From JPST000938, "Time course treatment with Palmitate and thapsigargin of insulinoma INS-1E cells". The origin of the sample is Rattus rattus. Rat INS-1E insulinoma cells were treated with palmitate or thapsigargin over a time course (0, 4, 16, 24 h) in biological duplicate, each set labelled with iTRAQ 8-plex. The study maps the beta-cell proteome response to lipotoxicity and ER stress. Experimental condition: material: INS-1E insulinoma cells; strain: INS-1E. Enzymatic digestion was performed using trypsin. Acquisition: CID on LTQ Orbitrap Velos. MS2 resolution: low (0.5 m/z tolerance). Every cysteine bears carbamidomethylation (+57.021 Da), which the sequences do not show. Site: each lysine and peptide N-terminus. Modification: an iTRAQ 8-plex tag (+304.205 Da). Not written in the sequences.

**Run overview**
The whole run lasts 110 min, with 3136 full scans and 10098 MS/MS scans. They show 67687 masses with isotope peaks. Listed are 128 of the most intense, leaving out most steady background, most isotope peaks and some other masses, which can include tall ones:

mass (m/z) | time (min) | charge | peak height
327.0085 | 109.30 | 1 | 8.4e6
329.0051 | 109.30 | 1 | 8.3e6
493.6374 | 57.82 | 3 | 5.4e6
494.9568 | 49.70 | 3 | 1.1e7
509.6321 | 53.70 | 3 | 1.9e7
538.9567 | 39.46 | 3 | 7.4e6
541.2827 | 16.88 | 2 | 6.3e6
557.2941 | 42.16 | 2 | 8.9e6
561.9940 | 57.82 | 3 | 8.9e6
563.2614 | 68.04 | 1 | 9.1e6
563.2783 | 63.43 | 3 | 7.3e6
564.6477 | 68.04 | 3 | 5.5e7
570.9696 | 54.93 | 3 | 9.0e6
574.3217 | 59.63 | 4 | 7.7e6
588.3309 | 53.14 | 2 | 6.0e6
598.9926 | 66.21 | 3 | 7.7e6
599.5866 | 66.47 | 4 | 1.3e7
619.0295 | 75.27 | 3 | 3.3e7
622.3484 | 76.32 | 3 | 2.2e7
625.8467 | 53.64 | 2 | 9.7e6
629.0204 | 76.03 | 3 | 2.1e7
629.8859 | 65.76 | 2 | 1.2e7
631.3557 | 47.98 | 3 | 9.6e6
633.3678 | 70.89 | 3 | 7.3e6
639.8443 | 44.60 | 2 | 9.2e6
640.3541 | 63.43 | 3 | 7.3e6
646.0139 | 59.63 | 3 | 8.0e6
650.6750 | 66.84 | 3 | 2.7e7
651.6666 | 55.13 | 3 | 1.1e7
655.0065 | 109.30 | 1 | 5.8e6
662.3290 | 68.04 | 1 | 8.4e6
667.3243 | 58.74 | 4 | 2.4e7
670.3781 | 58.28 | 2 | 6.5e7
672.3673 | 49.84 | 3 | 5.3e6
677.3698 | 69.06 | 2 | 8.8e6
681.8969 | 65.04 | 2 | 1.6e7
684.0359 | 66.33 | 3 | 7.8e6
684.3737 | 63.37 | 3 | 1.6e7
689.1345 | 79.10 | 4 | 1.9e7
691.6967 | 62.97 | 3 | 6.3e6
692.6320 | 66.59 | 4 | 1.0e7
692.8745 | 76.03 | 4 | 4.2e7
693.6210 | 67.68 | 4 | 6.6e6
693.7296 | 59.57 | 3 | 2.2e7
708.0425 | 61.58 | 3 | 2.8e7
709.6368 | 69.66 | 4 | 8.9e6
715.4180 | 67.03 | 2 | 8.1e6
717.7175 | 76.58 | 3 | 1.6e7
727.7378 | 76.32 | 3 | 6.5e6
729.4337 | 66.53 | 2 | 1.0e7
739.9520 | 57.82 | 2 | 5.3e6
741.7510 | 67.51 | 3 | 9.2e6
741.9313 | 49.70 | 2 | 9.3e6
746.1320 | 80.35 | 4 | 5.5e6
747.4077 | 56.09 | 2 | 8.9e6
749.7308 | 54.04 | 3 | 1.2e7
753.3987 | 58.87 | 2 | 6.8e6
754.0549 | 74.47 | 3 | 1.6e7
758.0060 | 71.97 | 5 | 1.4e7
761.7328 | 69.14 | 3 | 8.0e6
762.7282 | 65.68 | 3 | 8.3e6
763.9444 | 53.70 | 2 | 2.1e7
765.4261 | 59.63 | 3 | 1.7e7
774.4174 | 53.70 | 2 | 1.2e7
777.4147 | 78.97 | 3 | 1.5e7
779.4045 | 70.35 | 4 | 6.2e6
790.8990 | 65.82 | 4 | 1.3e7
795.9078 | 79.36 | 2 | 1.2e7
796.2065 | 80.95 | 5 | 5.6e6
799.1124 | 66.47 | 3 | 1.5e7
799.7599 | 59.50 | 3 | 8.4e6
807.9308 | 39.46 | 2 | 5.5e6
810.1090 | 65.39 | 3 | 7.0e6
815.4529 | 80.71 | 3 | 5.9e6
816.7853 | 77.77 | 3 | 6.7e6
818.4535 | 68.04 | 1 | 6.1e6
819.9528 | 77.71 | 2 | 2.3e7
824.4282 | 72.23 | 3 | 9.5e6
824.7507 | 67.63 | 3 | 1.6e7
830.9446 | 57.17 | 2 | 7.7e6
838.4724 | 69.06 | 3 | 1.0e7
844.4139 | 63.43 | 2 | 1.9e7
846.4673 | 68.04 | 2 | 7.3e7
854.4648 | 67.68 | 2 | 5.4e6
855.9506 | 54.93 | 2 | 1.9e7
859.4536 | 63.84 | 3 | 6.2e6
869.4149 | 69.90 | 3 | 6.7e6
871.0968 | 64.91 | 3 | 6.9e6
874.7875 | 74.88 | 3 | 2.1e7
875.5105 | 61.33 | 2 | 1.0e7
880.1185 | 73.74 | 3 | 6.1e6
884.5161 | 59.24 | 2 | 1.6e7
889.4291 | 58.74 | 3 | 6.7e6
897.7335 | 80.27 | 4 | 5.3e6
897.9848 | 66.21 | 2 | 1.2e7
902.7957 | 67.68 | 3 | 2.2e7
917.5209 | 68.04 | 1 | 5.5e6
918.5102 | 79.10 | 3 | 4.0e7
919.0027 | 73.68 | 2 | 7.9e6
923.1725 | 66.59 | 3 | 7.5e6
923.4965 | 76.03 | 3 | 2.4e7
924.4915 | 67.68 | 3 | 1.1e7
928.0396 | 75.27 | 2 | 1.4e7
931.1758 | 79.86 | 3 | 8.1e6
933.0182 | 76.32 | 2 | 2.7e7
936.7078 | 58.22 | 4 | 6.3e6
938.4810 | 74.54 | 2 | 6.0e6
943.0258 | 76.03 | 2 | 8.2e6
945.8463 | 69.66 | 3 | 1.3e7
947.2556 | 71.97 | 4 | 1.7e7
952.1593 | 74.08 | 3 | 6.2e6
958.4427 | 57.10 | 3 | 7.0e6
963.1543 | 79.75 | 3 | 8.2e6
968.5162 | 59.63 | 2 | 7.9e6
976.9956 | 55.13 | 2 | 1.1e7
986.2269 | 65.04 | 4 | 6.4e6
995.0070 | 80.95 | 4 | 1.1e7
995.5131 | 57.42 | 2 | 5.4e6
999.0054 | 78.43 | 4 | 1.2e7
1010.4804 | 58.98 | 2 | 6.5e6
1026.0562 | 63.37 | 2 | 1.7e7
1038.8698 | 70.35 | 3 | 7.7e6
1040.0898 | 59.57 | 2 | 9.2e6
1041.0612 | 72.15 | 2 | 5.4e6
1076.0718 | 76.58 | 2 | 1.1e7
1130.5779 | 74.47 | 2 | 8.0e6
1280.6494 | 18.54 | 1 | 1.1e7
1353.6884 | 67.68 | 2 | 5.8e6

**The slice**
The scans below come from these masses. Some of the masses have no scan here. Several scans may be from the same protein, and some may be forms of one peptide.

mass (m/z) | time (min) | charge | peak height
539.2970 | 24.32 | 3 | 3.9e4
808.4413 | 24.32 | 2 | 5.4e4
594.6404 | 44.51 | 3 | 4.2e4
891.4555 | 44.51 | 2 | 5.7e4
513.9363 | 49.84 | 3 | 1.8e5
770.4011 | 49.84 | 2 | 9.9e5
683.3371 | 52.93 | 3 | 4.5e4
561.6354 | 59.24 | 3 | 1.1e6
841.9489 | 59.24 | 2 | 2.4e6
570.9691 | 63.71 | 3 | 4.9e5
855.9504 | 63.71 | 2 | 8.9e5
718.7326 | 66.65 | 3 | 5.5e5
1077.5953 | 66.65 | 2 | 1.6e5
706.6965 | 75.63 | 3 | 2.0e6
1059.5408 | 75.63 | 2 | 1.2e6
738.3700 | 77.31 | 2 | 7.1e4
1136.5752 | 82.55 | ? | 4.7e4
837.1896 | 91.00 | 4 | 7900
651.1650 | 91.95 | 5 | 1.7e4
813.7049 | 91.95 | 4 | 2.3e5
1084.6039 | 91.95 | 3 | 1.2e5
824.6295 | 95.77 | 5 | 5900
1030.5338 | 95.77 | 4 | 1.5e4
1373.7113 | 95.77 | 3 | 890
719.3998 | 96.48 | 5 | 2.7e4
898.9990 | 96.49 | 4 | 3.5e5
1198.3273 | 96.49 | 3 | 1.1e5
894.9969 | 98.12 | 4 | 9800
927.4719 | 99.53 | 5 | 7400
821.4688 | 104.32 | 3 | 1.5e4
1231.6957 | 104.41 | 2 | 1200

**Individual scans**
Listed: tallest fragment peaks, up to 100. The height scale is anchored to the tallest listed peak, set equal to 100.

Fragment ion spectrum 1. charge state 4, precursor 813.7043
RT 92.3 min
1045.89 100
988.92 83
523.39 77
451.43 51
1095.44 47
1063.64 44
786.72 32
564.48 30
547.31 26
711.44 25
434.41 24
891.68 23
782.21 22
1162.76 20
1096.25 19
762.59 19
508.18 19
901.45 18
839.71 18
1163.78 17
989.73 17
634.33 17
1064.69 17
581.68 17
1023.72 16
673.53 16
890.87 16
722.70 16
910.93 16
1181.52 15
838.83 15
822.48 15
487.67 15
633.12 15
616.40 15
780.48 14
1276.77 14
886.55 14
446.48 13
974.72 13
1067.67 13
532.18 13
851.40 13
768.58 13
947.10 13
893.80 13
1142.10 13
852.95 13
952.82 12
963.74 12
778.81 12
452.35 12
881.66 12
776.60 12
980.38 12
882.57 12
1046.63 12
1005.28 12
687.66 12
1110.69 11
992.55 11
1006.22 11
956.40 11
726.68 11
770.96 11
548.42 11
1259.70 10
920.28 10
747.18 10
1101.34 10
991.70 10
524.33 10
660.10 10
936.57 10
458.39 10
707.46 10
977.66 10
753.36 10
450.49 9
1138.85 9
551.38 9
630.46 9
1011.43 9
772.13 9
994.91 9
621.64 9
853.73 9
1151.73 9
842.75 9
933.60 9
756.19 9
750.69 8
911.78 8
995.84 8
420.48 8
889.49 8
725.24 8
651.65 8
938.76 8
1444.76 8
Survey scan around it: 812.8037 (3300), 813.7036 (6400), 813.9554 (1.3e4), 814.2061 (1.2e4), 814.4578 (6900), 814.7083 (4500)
Best candidate: EISQETAVNPVDIVSTLQALQM[+15.9949]LK (confident, 99%)
From: Histone acetyltransferase KAT7 (Kat7, Q810T5, Rattus norvegicus)
Marked peaks:
m/z 434.41: b1 or y1-NH3
m/z 451.43: y1
m/z 452.35: y1 13C
m/z 547.31: b2
m/z 548.42: b2 13C
m/z 564.48: y2
m/z 634.33: b3
m/z 711.44: y3
m/z 762.59: b4
m/z 839.71: y4
m/z 890.87: y13++
m/z 891.68: b5 or b14-H2O++
m/z 952.82: y5
m/z 988.92: y15++
m/z 992.55: b6
m/z 994.91: b16++
m/z 1023.72: y6
m/z 1045.89: y16++
m/z 1063.64: b7
m/z 1064.69: b7 13C
m/z 1095.44: y17++
m/z 1151.73: y7
m/z 1162.76: b8
m/z 1163.78: b8 13C
m/z 1181.52: y19++
m/z 1276.77: b9

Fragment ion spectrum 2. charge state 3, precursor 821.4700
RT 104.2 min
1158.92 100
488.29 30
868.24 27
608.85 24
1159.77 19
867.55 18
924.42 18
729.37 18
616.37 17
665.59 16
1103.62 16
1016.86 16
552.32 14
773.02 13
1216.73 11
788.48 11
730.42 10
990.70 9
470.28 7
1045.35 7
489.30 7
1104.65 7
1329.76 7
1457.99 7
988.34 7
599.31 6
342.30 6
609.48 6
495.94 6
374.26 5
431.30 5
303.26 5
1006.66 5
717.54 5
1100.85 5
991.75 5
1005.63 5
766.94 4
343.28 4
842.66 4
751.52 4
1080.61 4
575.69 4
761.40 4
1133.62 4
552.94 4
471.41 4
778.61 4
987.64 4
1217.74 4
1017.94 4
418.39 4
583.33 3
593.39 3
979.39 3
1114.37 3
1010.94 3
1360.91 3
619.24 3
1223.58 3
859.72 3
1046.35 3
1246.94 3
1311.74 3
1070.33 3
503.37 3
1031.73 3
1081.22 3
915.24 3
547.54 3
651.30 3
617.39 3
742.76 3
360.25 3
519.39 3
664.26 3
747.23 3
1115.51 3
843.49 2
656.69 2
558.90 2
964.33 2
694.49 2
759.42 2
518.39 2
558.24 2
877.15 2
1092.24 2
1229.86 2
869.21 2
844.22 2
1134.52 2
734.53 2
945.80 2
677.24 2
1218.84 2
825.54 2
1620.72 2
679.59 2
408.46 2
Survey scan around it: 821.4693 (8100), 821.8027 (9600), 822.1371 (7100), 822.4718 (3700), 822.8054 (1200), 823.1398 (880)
Best candidate: LADLASDLLLQYLLQGGARQ (confident, 99%)
From: Neurosecretory protein VGF (Vgf, P20156, Rattus norvegicus)
Marked peaks:
m/z 303.26: y2
m/z 374.26: y3
m/z 418.39: b1
m/z 431.30: y4
m/z 470.28: y5-H2O
m/z 488.29: y5
m/z 552.32: b8++
m/z 599.31: y6-NH3
m/z 608.85: b9++
m/z 616.37: y6
m/z 617.39: y6 13C
m/z 665.59: b10++
m/z 717.54: b4
m/z 729.37: y7
m/z 730.42: y7 13C
m/z 788.48: b5
m/z 867.55: b13++
m/z 924.42: b14++
m/z 990.70: b7
m/z 991.75: b7 13C
m/z 1005.63: y9
m/z 1016.86: b16++
m/z 1080.61: b18++
m/z 1103.62: b8
m/z 1104.65: b8 13C
m/z 1133.62: y10
m/z 1134.52: y10 13C
m/z 1158.92: b19++
m/z 1216.73: b9
m/z 1217.74: b9 13C
m/z 1329.76: b10
m/z 1457.99: b11

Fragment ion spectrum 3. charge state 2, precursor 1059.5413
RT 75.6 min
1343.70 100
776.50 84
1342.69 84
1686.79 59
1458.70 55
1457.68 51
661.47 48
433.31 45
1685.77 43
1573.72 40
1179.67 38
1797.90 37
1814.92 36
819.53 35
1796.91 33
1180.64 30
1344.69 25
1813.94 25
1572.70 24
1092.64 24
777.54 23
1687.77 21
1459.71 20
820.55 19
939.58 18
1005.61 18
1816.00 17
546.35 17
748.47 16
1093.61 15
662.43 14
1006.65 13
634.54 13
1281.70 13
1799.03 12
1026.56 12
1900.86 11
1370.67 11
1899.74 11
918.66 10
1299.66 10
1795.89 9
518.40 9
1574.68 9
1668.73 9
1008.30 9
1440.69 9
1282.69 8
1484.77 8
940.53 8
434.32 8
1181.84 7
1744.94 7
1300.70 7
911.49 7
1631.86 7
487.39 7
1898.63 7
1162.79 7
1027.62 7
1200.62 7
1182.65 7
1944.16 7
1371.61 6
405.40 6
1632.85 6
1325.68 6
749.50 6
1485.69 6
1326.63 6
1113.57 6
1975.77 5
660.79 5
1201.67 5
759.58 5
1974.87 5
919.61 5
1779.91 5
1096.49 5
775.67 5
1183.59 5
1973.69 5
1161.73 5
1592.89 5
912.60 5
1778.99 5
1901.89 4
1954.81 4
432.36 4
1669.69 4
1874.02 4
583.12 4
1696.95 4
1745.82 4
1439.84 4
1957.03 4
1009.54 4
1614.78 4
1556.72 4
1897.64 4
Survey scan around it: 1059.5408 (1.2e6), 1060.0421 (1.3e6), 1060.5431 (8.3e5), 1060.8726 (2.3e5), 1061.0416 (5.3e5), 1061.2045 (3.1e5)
Best candidate: QLDDYSSSVANFLQAR (confident, 99%)
From: Arachidonate--CoA ligase (Slc27a4, A6JTS4, Rattus norvegicus)
Marked peaks:
m/z 405.40: a1
m/z 433.31: b1
m/z 434.32: b1 13C
m/z 487.39: y4
m/z 518.40: a2
m/z 546.35: b2
m/z 634.54: y5
m/z 661.47: b3
m/z 662.43: b3 13C
m/z 748.47: y6
m/z 749.50: y6 13C
m/z 759.58: b4-NH3
m/z 776.50: b4
m/z 777.54: b4 13C
m/z 819.53: y7
m/z 820.55: y7 13C
m/z 911.49: a5
m/z 918.66: y8
m/z 919.61: y8 13C
m/z 939.58: b5
m/z 940.53: b5 13C
m/z 1005.61: y9
m/z 1006.65: y9 13C
m/z 1026.56: b6
m/z 1027.62: b6 13C
m/z 1092.64: y10
m/z 1093.61: y10 13C
m/z 1096.49: b7-NH3
m/z 1113.57: b7
m/z 1161.73: y11-H2O
m/z 1179.67: y11
m/z 1180.64: y11 13C
m/z 1200.62: b8
m/z 1201.67: b8 13C
m/z 1281.70: b9-H2O
m/z 1299.66: b9
m/z 1300.70: b9 13C
m/z 1325.68: y12-NH3
m/z 1326.63: y12-NH3 13C
m/z 1342.69: y12
m/z 1370.67: b10
m/z 1371.61: b10 13C
m/z 1439.84: y13-H2O
m/z 1440.69: y13-NH3
m/z 1457.68: y13
m/z 1458.70: y13 13C
m/z 1484.77: b11
m/z 1485.69: b11 13C
m/z 1572.70: y14
m/z 1614.78: b12-NH3
m/z 1631.86: b12
m/z 1632.85: b12 13C
m/z 1685.77: y15
m/z 1744.94: b13
m/z 1745.82: b13 13C
m/z 1944.16: b15

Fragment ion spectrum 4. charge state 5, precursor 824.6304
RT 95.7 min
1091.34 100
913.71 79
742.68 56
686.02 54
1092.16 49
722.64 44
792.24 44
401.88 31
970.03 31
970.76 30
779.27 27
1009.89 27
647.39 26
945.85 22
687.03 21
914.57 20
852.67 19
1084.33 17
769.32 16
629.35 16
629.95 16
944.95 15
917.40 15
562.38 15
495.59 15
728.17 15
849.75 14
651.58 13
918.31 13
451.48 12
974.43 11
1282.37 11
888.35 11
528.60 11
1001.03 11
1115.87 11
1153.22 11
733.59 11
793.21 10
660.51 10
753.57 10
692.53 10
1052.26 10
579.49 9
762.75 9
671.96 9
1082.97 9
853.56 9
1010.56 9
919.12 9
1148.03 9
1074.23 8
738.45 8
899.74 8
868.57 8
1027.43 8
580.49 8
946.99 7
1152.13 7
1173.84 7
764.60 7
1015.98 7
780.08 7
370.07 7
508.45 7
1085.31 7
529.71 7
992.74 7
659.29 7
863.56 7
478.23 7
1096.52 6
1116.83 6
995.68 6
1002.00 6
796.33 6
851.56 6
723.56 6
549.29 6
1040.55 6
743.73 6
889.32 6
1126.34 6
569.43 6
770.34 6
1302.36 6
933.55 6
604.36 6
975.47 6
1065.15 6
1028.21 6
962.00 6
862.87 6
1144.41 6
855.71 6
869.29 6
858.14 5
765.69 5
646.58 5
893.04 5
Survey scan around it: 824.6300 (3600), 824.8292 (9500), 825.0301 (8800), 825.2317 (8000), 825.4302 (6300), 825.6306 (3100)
Best candidate: EREPELAQLLVDQIYENAM[+15.9949]IAAGLVDDPRAM[+15.9949]VGR (confident, 99%)
From: Heat shock protein 75 kDa, mitochondrial (Trap1, Q5XHZ0, Rattus norvegicus)
Marked peaks:
m/z 401.88: y7++
m/z 478.23: y4
m/z 549.29: y5
m/z 562.38: a2
m/z 629.35: b8++
m/z 651.58: y12++
m/z 686.02: b9++
m/z 722.64: y14++
m/z 742.68: b10++
m/z 792.24: b11++
m/z 849.75: b12++
m/z 852.67: y16++
m/z 888.35: y17++
m/z 913.71: b13++
m/z 917.40: y8
m/z 944.95: y18++
m/z 970.03: b14++
m/z 1009.89: y19++
m/z 1040.55: b6-H2O
m/z 1091.34: y20++
m/z 1148.03: y21++
m/z 1282.37: b19++

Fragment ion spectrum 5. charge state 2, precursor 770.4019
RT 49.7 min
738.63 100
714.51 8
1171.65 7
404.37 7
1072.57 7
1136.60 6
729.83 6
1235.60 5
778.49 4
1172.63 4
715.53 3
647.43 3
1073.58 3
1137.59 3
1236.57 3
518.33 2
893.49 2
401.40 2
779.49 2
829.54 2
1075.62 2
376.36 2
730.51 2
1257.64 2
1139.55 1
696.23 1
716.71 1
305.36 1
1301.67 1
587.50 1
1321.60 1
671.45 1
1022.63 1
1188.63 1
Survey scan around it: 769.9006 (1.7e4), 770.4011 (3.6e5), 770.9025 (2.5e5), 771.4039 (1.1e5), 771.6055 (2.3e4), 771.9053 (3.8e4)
Best candidate: VNEDTM[+15.9949]ELIR (probable, 90%)
From: Arachidonate--CoA ligase (Slc27a4, A6JTS4, Rattus norvegicus)
Marked peaks:
m/z 376.36: a1
m/z 404.37: b1
m/z 518.33: b2
m/z 647.43: b3
m/z 778.49: y6
m/z 779.49: y6 13C
m/z 1136.60: y9
m/z 1137.59: y9 13C
m/z 1139.55: b7
m/z 1235.60: b8-NH3
m/z 1236.57: b8-NH3 13C

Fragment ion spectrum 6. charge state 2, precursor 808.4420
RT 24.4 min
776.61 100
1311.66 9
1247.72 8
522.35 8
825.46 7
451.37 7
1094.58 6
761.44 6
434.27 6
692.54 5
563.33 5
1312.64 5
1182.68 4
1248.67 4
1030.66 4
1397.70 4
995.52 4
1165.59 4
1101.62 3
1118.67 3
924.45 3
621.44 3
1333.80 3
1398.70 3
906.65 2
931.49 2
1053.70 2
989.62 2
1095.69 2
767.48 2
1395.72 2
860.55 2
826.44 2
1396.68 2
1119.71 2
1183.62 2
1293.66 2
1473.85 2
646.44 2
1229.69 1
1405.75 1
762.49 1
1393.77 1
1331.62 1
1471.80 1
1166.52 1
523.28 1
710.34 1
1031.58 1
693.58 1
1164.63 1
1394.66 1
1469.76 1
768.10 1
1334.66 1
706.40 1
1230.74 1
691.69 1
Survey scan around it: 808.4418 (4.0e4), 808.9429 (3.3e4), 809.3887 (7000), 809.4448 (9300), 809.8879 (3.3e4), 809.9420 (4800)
Best candidate: EEM[+15.9949]DVAVAK (confident, 99%)
From: Bifunctional coenzyme A synthase (Coasy, Q5XIA5, Rattus norvegicus)
Marked peaks:
m/z 434.27: b1
m/z 451.37: y1
m/z 522.35: y2
m/z 523.28: y2 13C
m/z 563.33: b2
m/z 621.44: y3
m/z 692.54: y4
m/z 693.58: y4 13C
m/z 825.46: b4
m/z 826.44: b4 13C
m/z 906.65: y6
m/z 924.45: b5
m/z 995.52: b6
m/z 1053.70: y7
m/z 1094.58: b7
m/z 1095.69: b7 13C
m/z 1165.59: b8
m/z 1166.52: b8 13C
m/z 1182.68: y8
m/z 1183.62: y8 13C

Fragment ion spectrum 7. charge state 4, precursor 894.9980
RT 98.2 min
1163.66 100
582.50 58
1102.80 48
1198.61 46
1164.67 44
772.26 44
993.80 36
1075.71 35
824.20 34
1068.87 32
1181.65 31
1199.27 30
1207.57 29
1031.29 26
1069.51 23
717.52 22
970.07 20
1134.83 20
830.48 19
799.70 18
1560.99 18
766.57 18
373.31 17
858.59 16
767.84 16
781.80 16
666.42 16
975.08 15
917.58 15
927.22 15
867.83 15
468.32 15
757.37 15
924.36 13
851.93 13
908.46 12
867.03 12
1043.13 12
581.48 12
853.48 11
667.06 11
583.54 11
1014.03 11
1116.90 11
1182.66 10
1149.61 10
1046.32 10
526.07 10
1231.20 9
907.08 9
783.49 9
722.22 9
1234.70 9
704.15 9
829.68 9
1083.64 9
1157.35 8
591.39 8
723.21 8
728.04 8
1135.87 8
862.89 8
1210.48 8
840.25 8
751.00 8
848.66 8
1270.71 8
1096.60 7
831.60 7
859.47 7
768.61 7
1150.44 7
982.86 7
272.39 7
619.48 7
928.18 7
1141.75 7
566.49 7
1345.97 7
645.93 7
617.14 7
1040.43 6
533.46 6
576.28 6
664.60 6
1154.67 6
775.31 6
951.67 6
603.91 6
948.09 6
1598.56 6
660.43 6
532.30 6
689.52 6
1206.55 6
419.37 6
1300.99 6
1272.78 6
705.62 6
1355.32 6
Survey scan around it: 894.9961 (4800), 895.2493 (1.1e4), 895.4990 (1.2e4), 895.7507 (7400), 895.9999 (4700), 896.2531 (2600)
Best candidate: KALEPALSDISVDW[+15.9949]FVPDAVEALLTPR (possible, 60%) / KALEP[+15.9949]ALSDISVDWFVPDAVEALLTPR (unlikely, 10%) / something else (unlikely, 30%)
From: von Willebrand factor A domain containing 5B2 (Vwa5b2, D4A7U5, Rattus norvegicus), if the peptide is right
Marked peaks (best match):
m/z 272.39: y2
m/z 373.31: y3
m/z 468.32: y4-H2O
m/z 526.07: b4++
m/z 581.48: y5-H2O
m/z 582.50: y5-NH3
m/z 583.54: y5-NH3 13C
m/z 705.62: y13-H2O++
m/z 767.84: b9++
m/z 799.70: y7
m/z 824.20: b10++
m/z 867.83: b11++
m/z 951.67: y9-H2O
m/z 1075.71: b14++
m/z 1149.61: b15++
m/z 1181.65: y11
m/z 1182.66: y11 13C
m/z 1198.61: b16++

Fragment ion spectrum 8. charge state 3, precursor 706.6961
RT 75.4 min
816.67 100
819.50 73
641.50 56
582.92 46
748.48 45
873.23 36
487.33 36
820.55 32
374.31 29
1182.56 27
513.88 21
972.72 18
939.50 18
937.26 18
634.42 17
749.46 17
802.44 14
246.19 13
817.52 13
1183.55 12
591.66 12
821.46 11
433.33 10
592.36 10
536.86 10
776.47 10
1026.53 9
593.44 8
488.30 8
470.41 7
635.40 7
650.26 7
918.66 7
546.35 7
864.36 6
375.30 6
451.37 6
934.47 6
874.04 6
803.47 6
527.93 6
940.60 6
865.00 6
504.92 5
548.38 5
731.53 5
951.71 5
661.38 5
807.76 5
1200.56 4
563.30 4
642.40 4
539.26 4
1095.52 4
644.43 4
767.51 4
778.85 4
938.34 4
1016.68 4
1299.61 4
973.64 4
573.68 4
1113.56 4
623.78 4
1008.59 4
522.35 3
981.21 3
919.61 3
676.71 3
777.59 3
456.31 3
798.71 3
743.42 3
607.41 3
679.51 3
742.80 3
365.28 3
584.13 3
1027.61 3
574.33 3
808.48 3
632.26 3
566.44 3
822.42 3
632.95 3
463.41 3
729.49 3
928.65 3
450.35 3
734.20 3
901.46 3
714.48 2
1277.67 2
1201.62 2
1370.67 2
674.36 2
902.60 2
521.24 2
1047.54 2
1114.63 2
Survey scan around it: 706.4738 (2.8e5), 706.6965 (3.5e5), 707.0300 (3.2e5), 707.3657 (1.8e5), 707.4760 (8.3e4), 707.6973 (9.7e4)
The same neutral mass as scan 3, at another charge and at about the same time. The peaks in common include scan 3's b8, b9, b10, y4, y5, y6, y7 and y8.
Best candidate: QLDDYSSSVANFLQAR (confident, 99%)
From: Arachidonate--CoA ligase (Slc27a4, A6JTS4, Rattus norvegicus)
Marked peaks:
m/z 246.19: y2
m/z 374.31: y3
m/z 375.30: y3 13C
m/z 433.33: b1
m/z 487.33: y4
m/z 488.30: y4 13C
m/z 513.88: b6++
m/z 546.35: b2
m/z 634.42: y5
m/z 635.40: y5 13C
m/z 641.50: b9-H2O++
m/z 644.43: b3-NH3
m/z 661.38: b3
m/z 729.49: y13++
m/z 748.48: y6
m/z 749.46: y6 13C
m/z 776.47: b4
m/z 777.59: b4 13C
m/z 802.44: y7-NH3
m/z 803.47: y7-NH3 13C
m/z 816.67: b12++
m/z 819.50: y7
m/z 820.55: y7 13C
m/z 873.23: b13++
m/z 918.66: y8
m/z 919.61: y8 13C
m/z 937.26: b14++
m/z 939.50: b5
m/z 940.60: b5 13C
m/z 972.72: b15++
m/z 1026.53: b6
m/z 1027.61: b6 13C
m/z 1113.56: b7
m/z 1114.63: b7 13C
m/z 1182.56: b8-H2O
m/z 1183.55: b8-H2O 13C
m/z 1200.56: b8
m/z 1201.62: b8 13C
m/z 1299.61: b9
m/z 1370.67: b10

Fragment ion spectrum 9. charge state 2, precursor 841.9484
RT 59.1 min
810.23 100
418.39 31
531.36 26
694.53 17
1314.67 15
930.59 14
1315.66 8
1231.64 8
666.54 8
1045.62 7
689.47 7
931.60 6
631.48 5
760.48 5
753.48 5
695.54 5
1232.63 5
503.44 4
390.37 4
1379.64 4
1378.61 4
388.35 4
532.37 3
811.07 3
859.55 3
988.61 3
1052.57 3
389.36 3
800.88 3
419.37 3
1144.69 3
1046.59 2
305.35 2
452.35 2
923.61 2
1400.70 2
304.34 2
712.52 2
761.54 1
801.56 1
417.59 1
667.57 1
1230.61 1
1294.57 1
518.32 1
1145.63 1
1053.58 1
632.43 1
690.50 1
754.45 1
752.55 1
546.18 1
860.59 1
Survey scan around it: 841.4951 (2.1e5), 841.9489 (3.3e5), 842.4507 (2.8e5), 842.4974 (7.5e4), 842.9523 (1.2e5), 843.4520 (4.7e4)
Best candidate: M[+15.9949]SVDAVEIETLR (probable, 90%)
From: General transcription factor II-I (Gtf2i, Q5U2Y1, Rattus norvegicus)
Marked peaks:
m/z 452.35: b1
m/z 518.32: y4
m/z 631.48: y5
m/z 632.43: y5 13C
m/z 753.48: b4
m/z 754.45: b4 13C
m/z 760.48: y6
m/z 761.54: y6 13C
m/z 859.55: y7
m/z 860.59: y7 13C
m/z 930.59: y8
m/z 931.60: y8 13C
m/z 1045.62: y9
m/z 1046.59: y9 13C
m/z 1052.57: b7
m/z 1053.58: b7 13C
m/z 1144.69: y10
m/z 1145.63: y10 13C
m/z 1231.64: y11
m/z 1232.63: y11 13C

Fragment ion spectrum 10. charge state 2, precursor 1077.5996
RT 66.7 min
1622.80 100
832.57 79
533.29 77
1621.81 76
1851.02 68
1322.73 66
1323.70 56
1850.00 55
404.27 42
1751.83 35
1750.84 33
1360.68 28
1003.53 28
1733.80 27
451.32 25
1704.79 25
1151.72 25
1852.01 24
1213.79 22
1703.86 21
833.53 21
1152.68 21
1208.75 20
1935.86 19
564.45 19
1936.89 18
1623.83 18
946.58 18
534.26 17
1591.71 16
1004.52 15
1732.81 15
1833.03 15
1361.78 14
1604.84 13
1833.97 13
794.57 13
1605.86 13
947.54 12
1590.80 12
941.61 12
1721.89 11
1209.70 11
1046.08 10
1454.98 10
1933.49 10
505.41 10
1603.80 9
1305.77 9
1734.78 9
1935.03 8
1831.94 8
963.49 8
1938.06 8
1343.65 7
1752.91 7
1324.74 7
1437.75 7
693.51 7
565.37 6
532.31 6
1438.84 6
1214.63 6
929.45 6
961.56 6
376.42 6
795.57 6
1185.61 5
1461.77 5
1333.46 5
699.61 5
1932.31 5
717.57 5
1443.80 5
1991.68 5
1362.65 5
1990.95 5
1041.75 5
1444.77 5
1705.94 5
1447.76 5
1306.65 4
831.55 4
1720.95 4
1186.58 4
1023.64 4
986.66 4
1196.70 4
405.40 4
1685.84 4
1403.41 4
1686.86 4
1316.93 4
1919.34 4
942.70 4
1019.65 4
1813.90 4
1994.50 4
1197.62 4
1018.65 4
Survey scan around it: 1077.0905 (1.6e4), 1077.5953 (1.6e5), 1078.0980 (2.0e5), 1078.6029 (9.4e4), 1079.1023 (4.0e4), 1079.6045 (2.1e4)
Best candidate: VEPSDNGPLFTELK (confident, 99%)
From: non-specific serine/threonine protein kinase (Vrk1, A0A8I5XW39, Rattus norvegicus)
Marked peaks:
m/z 376.42: a1
m/z 404.27: b1
m/z 405.40: b1 13C
m/z 451.32: y1
m/z 505.41: a2
m/z 533.29: b2
m/z 534.26: b2 13C
m/z 564.45: y2
m/z 565.37: y2 13C
m/z 693.51: y3
m/z 794.57: y4
m/z 795.57: y4 13C
m/z 832.57: b5
m/z 833.53: b5 13C
m/z 929.45: b6-NH3
m/z 941.61: y5
m/z 942.70: y5 13C
m/z 946.58: b6
m/z 947.54: b6 13C
m/z 1003.53: b7
m/z 1004.52: b7 13C
m/z 1151.72: y7
m/z 1152.68: y7 13C
m/z 1185.61: a9
m/z 1196.70: b9-NH3
m/z 1197.62: b9-NH3 13C
m/z 1208.75: y8
m/z 1209.70: y8 13C
m/z 1305.77: y9-NH3
m/z 1306.65: y9-NH3 13C
m/z 1322.73: y9
m/z 1323.70: y9 13C
m/z 1343.65: b10-NH3
m/z 1360.68: b10
m/z 1361.78: b10 13C
m/z 1437.75: y10
m/z 1438.84: y10 13C
m/z 1443.80: b11-H2O
m/z 1461.77: b11
m/z 1590.80: b12
m/z 1603.80: y12-H2O
m/z 1604.84: y12-NH3
m/z 1605.86: y12-NH3 13C
m/z 1621.81: y12
m/z 1685.84: b13-H2O
m/z 1703.86: b13
m/z 1704.79: b13 13C
m/z 1732.81: y13-H2O
m/z 1733.80: y13-NH3
m/z 1734.78: y13-NH3 13C
m/z 1750.84: y13
m/z 1751.83: y13 13C

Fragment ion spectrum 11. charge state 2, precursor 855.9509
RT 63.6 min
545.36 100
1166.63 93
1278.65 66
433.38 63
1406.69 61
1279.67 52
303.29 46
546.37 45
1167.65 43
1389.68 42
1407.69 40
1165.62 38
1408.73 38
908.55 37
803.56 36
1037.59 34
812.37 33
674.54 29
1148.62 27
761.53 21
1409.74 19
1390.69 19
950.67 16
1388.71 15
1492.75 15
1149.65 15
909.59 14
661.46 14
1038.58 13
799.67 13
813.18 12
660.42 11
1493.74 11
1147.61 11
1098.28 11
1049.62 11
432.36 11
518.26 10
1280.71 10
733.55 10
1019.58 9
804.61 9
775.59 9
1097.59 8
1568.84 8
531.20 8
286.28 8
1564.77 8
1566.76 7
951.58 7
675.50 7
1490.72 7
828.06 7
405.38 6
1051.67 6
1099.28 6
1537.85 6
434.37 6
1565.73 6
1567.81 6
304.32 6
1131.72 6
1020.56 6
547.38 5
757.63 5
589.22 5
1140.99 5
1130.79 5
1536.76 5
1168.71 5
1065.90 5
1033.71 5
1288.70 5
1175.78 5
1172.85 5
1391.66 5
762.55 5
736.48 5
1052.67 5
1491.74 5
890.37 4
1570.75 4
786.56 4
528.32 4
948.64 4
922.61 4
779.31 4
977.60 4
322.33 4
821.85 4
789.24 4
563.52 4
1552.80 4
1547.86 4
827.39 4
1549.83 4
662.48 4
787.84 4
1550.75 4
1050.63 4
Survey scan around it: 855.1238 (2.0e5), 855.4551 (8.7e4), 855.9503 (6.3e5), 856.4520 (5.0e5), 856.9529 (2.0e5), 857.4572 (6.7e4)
Best candidate: QLQEFTDLEQR (confident, 99%)
From: Protein phosphatase 1 regulatory subunit 37 (Ppp1r37, B2RYF1, Rattus norvegicus)
Marked peaks:
m/z 286.28: y2-NH3
m/z 303.29: y2
m/z 405.38: a1
m/z 432.36: y3
m/z 433.38: b1
m/z 434.37: b1 13C
m/z 545.36: y4
m/z 660.42: y5
m/z 674.54: b3
m/z 675.50: b3 13C
m/z 761.53: y6
m/z 762.55: y6 13C
m/z 775.59: a4
m/z 786.56: b4-NH3
m/z 803.56: b4
m/z 804.61: b4 13C
m/z 908.55: y7
m/z 909.59: y7 13C
m/z 922.61: a5
m/z 950.67: b5
m/z 951.58: b5 13C
m/z 1019.58: y8-H2O
m/z 1033.71: b6-H2O
m/z 1037.59: y8
m/z 1038.58: y8 13C
m/z 1051.67: b6
m/z 1052.67: b6 13C
m/z 1147.61: y9-H2O
m/z 1148.62: y9-NH3 or b7-H2O
m/z 1165.62: y9
m/z 1166.63: b7
m/z 1167.65: b7 13C
m/z 1278.65: y10
m/z 1279.67: y10 13C
m/z 1536.76: b10
m/z 1537.85: b10 13C

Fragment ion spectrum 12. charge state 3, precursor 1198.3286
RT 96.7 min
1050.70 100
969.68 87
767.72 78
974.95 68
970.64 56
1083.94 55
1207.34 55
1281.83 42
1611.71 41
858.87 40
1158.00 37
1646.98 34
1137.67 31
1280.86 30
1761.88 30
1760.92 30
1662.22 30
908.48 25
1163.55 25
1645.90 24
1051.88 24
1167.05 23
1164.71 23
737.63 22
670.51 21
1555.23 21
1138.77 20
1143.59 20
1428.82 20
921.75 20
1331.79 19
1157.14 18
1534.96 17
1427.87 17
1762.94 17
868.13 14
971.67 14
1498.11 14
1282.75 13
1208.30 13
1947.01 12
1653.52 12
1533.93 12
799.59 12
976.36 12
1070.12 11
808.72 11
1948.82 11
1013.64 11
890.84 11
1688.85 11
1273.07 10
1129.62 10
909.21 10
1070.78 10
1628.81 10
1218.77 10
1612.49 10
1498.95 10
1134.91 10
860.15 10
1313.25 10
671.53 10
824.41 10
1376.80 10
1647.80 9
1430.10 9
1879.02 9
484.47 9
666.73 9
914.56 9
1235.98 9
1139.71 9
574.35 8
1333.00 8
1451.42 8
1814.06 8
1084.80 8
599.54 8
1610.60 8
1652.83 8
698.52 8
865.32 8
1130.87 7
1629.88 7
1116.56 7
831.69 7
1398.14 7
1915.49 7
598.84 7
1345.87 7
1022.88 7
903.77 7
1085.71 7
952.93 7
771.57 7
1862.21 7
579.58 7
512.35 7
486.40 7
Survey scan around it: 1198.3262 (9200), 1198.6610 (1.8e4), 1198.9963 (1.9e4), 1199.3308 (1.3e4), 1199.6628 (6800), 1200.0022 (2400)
Best candidate: KALEPALSDISVDW[+31.9898]FVPDAVEALLTPR (probable, 90%)
From: von Willebrand factor A domain containing 5B2 (Vwa5b2, D4A7U5, Rattus norvegicus)
Marked peaks:
m/z 486.40: y4
m/z 574.35: b5++
m/z 599.54: y5
m/z 666.73: b7++
m/z 670.51: y6
m/z 671.53: y6 13C
m/z 737.63: b1
m/z 767.72: b9++
m/z 799.59: y7
m/z 808.72: b2
m/z 903.77: b3-H2O
m/z 921.75: b3 or y16-H2O++
m/z 969.68: y9
m/z 970.64: y9 13C
m/z 974.95: b13++
m/z 1050.70: b4
m/z 1051.88: b4 13C
m/z 1083.94: b14++
m/z 1130.87: b5-NH3
m/z 1157.14: b15++
m/z 1218.77: b6
m/z 1280.86: y12
m/z 1331.79: b7
m/z 1398.14: b20++
m/z 1427.87: y13
m/z 1428.82: y26++
m/z 1498.11: b22++
m/z 1533.93: b9
m/z 1645.90: y14
m/z 1646.98: b10
m/z 1647.80: b10 13C
m/z 1760.92: y15
m/z 1761.88: y15 13C
m/z 1947.01: y17

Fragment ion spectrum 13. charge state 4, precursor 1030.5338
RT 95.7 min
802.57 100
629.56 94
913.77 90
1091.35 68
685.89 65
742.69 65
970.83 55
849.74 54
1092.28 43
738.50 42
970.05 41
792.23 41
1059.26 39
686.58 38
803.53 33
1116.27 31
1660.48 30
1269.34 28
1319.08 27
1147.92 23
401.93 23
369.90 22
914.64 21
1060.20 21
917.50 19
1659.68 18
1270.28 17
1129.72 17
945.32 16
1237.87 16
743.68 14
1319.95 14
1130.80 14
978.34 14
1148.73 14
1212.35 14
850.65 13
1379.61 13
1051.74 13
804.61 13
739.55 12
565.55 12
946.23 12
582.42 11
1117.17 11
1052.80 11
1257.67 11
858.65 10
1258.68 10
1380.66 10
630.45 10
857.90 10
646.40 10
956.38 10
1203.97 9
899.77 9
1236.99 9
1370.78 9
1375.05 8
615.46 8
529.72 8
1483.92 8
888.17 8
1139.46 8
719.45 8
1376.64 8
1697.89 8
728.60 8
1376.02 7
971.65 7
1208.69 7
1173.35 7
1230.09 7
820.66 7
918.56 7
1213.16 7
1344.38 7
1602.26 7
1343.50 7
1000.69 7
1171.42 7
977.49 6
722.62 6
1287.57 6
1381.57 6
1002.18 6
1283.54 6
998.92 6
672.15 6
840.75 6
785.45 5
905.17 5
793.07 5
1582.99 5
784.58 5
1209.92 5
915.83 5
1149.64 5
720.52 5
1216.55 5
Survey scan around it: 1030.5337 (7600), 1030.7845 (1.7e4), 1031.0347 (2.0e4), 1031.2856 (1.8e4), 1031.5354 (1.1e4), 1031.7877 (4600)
Same neutral mass as scan 4, in a different charge state and at about the same time. The peaks in common include scan 4's b13++, b14++, y7++, y8, y14++, y17++, y20++ and y21++.
Best candidate: EREPELAQLLVDQIYENAM[+15.9949]IAAGLVDDPRAM[+15.9949]VGR (confident, 99%)
From: Heat shock protein 75 kDa, mitochondrial (Trap1, Q5XHZ0, Rattus norvegicus)
Marked peaks:
m/z 401.93: y7++
m/z 565.55: b7++
m/z 629.56: b8++
m/z 685.89: b9++
m/z 719.45: b3
m/z 722.62: y14++
m/z 742.69: b10++
m/z 785.45: y7-NH3
m/z 792.23: b11++
m/z 802.57: y7
m/z 803.53: y7 13C
m/z 849.74: b12++
m/z 888.17: y17++
m/z 913.77: b13++
m/z 917.50: y8
m/z 918.56: y8 13C
m/z 945.32: y18++ or b5
m/z 970.05: b14++
m/z 1051.74: b15++
m/z 1059.26: y29+++
m/z 1091.35: y20++
m/z 1116.27: b16++
m/z 1129.72: b7
m/z 1130.80: b7 13C
m/z 1147.92: y21++
m/z 1173.35: b17++
m/z 1208.69: b18++
m/z 1257.67: b8
m/z 1258.68: b8 13C
m/z 1269.34: y23++
m/z 1319.08: y24++
m/z 1370.78: b9
m/z 1375.05: y25++
m/z 1483.92: b10
m/z 1582.99: b11
m/z 1659.68: b27++
m/z 1697.89: b12

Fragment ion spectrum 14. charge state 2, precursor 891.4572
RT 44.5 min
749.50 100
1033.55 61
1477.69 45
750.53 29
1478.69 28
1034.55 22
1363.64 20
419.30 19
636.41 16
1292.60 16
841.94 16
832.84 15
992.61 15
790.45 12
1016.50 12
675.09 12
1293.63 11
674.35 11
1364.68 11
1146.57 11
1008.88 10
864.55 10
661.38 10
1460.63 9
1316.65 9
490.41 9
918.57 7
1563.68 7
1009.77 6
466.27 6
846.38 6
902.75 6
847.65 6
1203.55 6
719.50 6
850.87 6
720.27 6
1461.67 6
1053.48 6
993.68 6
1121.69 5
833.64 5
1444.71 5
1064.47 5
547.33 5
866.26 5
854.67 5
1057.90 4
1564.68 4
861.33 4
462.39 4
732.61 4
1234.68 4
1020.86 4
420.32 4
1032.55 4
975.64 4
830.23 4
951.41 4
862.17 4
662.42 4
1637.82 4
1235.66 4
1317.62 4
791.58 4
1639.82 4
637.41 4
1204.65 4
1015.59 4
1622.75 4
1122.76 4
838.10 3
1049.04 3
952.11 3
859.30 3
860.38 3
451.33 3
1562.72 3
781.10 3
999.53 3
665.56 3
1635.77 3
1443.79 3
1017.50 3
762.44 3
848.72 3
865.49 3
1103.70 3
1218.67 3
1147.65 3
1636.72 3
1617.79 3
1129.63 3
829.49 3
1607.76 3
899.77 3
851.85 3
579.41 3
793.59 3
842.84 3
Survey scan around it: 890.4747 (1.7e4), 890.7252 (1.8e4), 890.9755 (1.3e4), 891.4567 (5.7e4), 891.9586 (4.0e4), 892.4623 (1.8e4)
Best candidate: NAGNEQDLGIQYR (confident, 99%)
From: Catenin alpha-1 (Ctnna1, Q5U302, Rattus norvegicus)
Marked peaks:
m/z 419.30: b1
m/z 420.32: b1 13C
m/z 462.39: a2
m/z 466.27: y3
m/z 490.41: b2
m/z 547.33: b3
m/z 579.41: y4
m/z 636.41: y5
m/z 637.41: y5 13C
m/z 661.38: b4
m/z 662.42: b4 13C
m/z 749.50: y6
m/z 750.53: y6 13C
m/z 762.44: a5
m/z 790.45: b5
m/z 791.58: b5 13C
m/z 864.55: y7
m/z 865.49: y7 13C
m/z 918.57: b6
m/z 992.61: y8
m/z 993.68: y8 13C
m/z 1015.59: b7-H2O
m/z 1016.50: b7-NH3
m/z 1017.50: b7-NH3 13C
m/z 1033.55: b7
m/z 1034.55: b7 13C
m/z 1121.69: y9
m/z 1122.76: y9 13C
m/z 1129.63: b8-NH3
m/z 1146.57: b8
m/z 1147.65: b8 13C
m/z 1203.55: b9
m/z 1204.65: b9 13C
m/z 1218.67: y10-NH3
m/z 1292.60: y11
m/z 1293.63: y11 13C
m/z 1316.65: b10
m/z 1317.62: b10 13C
m/z 1363.64: y12
m/z 1364.68: y12 13C
m/z 1444.71: b11
m/z 1607.76: b12

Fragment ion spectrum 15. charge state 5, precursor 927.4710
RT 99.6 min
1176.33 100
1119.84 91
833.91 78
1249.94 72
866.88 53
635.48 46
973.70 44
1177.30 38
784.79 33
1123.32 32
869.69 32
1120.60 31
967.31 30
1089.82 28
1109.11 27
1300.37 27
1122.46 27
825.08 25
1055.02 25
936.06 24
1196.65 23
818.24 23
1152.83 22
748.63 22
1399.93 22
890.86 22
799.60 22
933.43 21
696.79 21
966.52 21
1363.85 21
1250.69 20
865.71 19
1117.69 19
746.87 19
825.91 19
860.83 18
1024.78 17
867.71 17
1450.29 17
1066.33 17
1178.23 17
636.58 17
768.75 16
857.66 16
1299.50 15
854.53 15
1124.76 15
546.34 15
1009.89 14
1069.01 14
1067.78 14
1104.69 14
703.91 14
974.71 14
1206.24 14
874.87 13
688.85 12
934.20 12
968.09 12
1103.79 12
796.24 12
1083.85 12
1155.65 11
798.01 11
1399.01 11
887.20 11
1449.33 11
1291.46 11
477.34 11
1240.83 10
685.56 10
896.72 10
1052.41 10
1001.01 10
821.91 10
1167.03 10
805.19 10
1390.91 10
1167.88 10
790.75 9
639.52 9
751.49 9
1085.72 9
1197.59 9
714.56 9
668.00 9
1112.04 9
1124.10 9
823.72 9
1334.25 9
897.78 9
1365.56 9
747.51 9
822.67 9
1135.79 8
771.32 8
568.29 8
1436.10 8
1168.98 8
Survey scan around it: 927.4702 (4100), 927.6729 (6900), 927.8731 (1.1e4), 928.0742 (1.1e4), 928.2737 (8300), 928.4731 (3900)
Best candidate: ATPPQIVNGDH[+15.9949]YCGDYELFVEAVEQNTLQEFLKLA (possible, 45%) / ATP[+15.9949]PQIVNGDHYCGDYELFVEAVEQNTLQEFLKLA (unlikely, 10%) / ATPP[+15.9949]QIVNGDHYCGDYELFVEAVEQNTLQEFLKLA (unlikely, 10%) / something else (unlikely, 35%)
From: SH3 domain-binding glutamic acid-rich-like protein 3 (Sh3bgrl3, B2RZ27, Rattus norvegicus), if the peptide is right
Marked peaks (best match):
m/z 477.34: b2
m/z 635.48: y3
m/z 636.58: y3 13C
m/z 748.63: y4
m/z 799.60: b5
m/z 869.69: y12++
m/z 973.70: b15++
m/z 1024.78: y6
m/z 1119.84: b17++
m/z 1152.83: y7
m/z 1176.33: b18++
m/z 1249.94: b19++
m/z 1299.50: b20++
m/z 1363.85: b21++

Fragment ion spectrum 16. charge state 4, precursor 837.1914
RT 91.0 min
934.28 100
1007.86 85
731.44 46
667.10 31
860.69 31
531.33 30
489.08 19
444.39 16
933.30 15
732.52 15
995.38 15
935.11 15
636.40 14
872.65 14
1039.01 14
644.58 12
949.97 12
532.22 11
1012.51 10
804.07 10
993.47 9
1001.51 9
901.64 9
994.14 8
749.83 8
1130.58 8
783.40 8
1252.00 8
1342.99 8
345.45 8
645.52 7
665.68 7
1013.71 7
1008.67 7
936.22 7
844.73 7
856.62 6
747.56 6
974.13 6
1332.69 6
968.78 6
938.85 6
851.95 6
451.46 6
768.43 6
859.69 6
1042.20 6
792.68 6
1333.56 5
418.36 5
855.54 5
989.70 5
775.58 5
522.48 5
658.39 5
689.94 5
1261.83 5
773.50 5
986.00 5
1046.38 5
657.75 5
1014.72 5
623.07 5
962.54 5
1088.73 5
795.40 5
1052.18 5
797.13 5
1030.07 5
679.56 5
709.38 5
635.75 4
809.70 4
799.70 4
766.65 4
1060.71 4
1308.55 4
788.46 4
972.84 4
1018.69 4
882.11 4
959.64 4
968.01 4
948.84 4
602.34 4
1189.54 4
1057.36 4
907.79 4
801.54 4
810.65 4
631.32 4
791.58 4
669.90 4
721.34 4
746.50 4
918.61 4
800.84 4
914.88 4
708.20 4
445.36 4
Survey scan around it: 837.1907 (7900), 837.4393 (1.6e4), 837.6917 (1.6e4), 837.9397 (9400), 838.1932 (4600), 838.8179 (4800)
Best candidate: TQIYSDPLRDLLM[+15.9949]FPM[+15.9949]EDISLSVIGR (confident, 99%)
From: Dedicator of cytokinesis 11 (Dock11, A0A0G2JV16, Rattus norvegicus)
Marked peaks:
m/z 444.39: y4
m/z 445.36: y4 13C
m/z 531.33: y5
m/z 532.22: y5 13C
m/z 644.58: y6
m/z 667.10: y12++
m/z 731.44: y7
m/z 732.52: y7 13C
m/z 804.07: b11++
m/z 860.69: b12++
m/z 934.28: b13++
m/z 959.64: y9
m/z 1007.86: b14++
m/z 1012.51: b6
m/z 1013.71: b6 13C
m/z 1332.69: y12
m/z 1333.56: y12 13C

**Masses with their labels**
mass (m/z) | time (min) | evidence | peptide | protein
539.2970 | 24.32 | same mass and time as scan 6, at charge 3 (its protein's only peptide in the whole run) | EEM[+15.9949]DVAVAK | Coasy (rests on one peptide)
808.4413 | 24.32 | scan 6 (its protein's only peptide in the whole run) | EEM[+15.9949]DVAVAK | Coasy (rests on one peptide)
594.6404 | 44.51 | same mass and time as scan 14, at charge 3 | NAGNEQDLGIQYR | Ctnna1
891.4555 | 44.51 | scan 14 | NAGNEQDLGIQYR | Ctnna1
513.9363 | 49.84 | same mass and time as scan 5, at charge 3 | VNEDTM[+15.9949]ELIR | Slc27a4
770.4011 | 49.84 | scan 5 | VNEDTM[+15.9949]ELIR | Slc27a4
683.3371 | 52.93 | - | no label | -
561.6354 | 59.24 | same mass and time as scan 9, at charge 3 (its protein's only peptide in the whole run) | M[+15.9949]SVDAVEIETLR | Gtf2i (rests on one peptide)
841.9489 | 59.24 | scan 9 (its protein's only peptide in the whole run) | M[+15.9949]SVDAVEIETLR | Gtf2i (rests on one peptide)
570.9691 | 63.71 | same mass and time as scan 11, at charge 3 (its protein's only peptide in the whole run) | QLQEFTDLEQR | Ppp1r37 (rests on one peptide)
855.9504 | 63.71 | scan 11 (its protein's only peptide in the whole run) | QLQEFTDLEQR | Ppp1r37 (rests on one peptide)
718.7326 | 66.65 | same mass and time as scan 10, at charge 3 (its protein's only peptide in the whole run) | VEPSDNGPLFTELK | Vrk1 (rests on one peptide)
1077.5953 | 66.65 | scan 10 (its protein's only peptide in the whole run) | VEPSDNGPLFTELK | Vrk1 (rests on one peptide)
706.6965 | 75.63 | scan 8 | QLDDYSSSVANFLQAR | Slc27a4
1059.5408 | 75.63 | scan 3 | QLDDYSSSVANFLQAR | Slc27a4
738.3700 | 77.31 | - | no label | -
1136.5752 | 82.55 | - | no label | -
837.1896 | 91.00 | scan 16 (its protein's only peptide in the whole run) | TQIYSDPLRDLLM[+15.9949]FPM[+15.9949]EDISLSVIGR | Dock11 (rests on one peptide)
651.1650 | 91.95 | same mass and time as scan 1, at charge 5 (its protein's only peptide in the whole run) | EISQETAVNPVDIVSTLQALQM[+15.9949]LK | Kat7 (rests on one peptide)
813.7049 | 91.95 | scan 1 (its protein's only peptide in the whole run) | EISQETAVNPVDIVSTLQALQM[+15.9949]LK | Kat7 (rests on one peptide)
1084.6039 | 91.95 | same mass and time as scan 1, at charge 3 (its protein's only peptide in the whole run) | EISQETAVNPVDIVSTLQALQM[+15.9949]LK | Kat7 (rests on one peptide)
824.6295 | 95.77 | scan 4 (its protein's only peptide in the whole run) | EREPELAQLLVDQIYENAM[+15.9949]IAAGLVDDPRAM[+15.9949]VGR | Trap1 (rests on one peptide)
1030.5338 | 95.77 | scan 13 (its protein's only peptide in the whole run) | EREPELAQLLVDQIYENAM[+15.9949]IAAGLVDDPRAM[+15.9949]VGR | Trap1 (rests on one peptide)
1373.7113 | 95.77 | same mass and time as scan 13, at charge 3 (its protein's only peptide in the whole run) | EREPELAQLLVDQIYENAM[+15.9949]IAAGLVDDPRAM[+15.9949]VGR | Trap1 (rests on one peptide)
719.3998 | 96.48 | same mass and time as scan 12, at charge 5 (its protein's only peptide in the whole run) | KALEPALSDISVDW[+31.9898]FVPDAVEALLTPR | Vwa5b2 (rests on one peptide)
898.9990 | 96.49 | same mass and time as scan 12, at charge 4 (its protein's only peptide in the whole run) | KALEPALSDISVDW[+31.9898]FVPDAVEALLTPR | Vwa5b2 (rests on one peptide)
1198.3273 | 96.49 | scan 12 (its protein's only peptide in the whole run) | KALEPALSDISVDW[+31.9898]FVPDAVEALLTPR | Vwa5b2 (rests on one peptide)
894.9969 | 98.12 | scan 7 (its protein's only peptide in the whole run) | KALEPALSDISVDW[+15.9949]FVPDAVEALLTPR (uncertain) | Vwa5b2, if the peptide is right (rests on one peptide)
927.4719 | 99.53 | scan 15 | ATPPQIVNGDH[+15.9949]YCGDYELFVEAVEQNTLQEFLKLA (only a guess) | Sh3bgrl3, if the peptide is right
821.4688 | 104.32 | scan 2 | LADLASDLLLQYLLQGGARQ | Vgf
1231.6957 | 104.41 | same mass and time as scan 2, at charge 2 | LADLASDLLLQYLLQGGARQ | Vgf

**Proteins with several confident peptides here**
- Scans 3, 5 and 8: 2 peptides of Arachidonate--CoA ligase (Slc27a4, A6JTS4, Rattus norvegicus). These scans cover residues 106-121 and 421-430 of its 643 residues.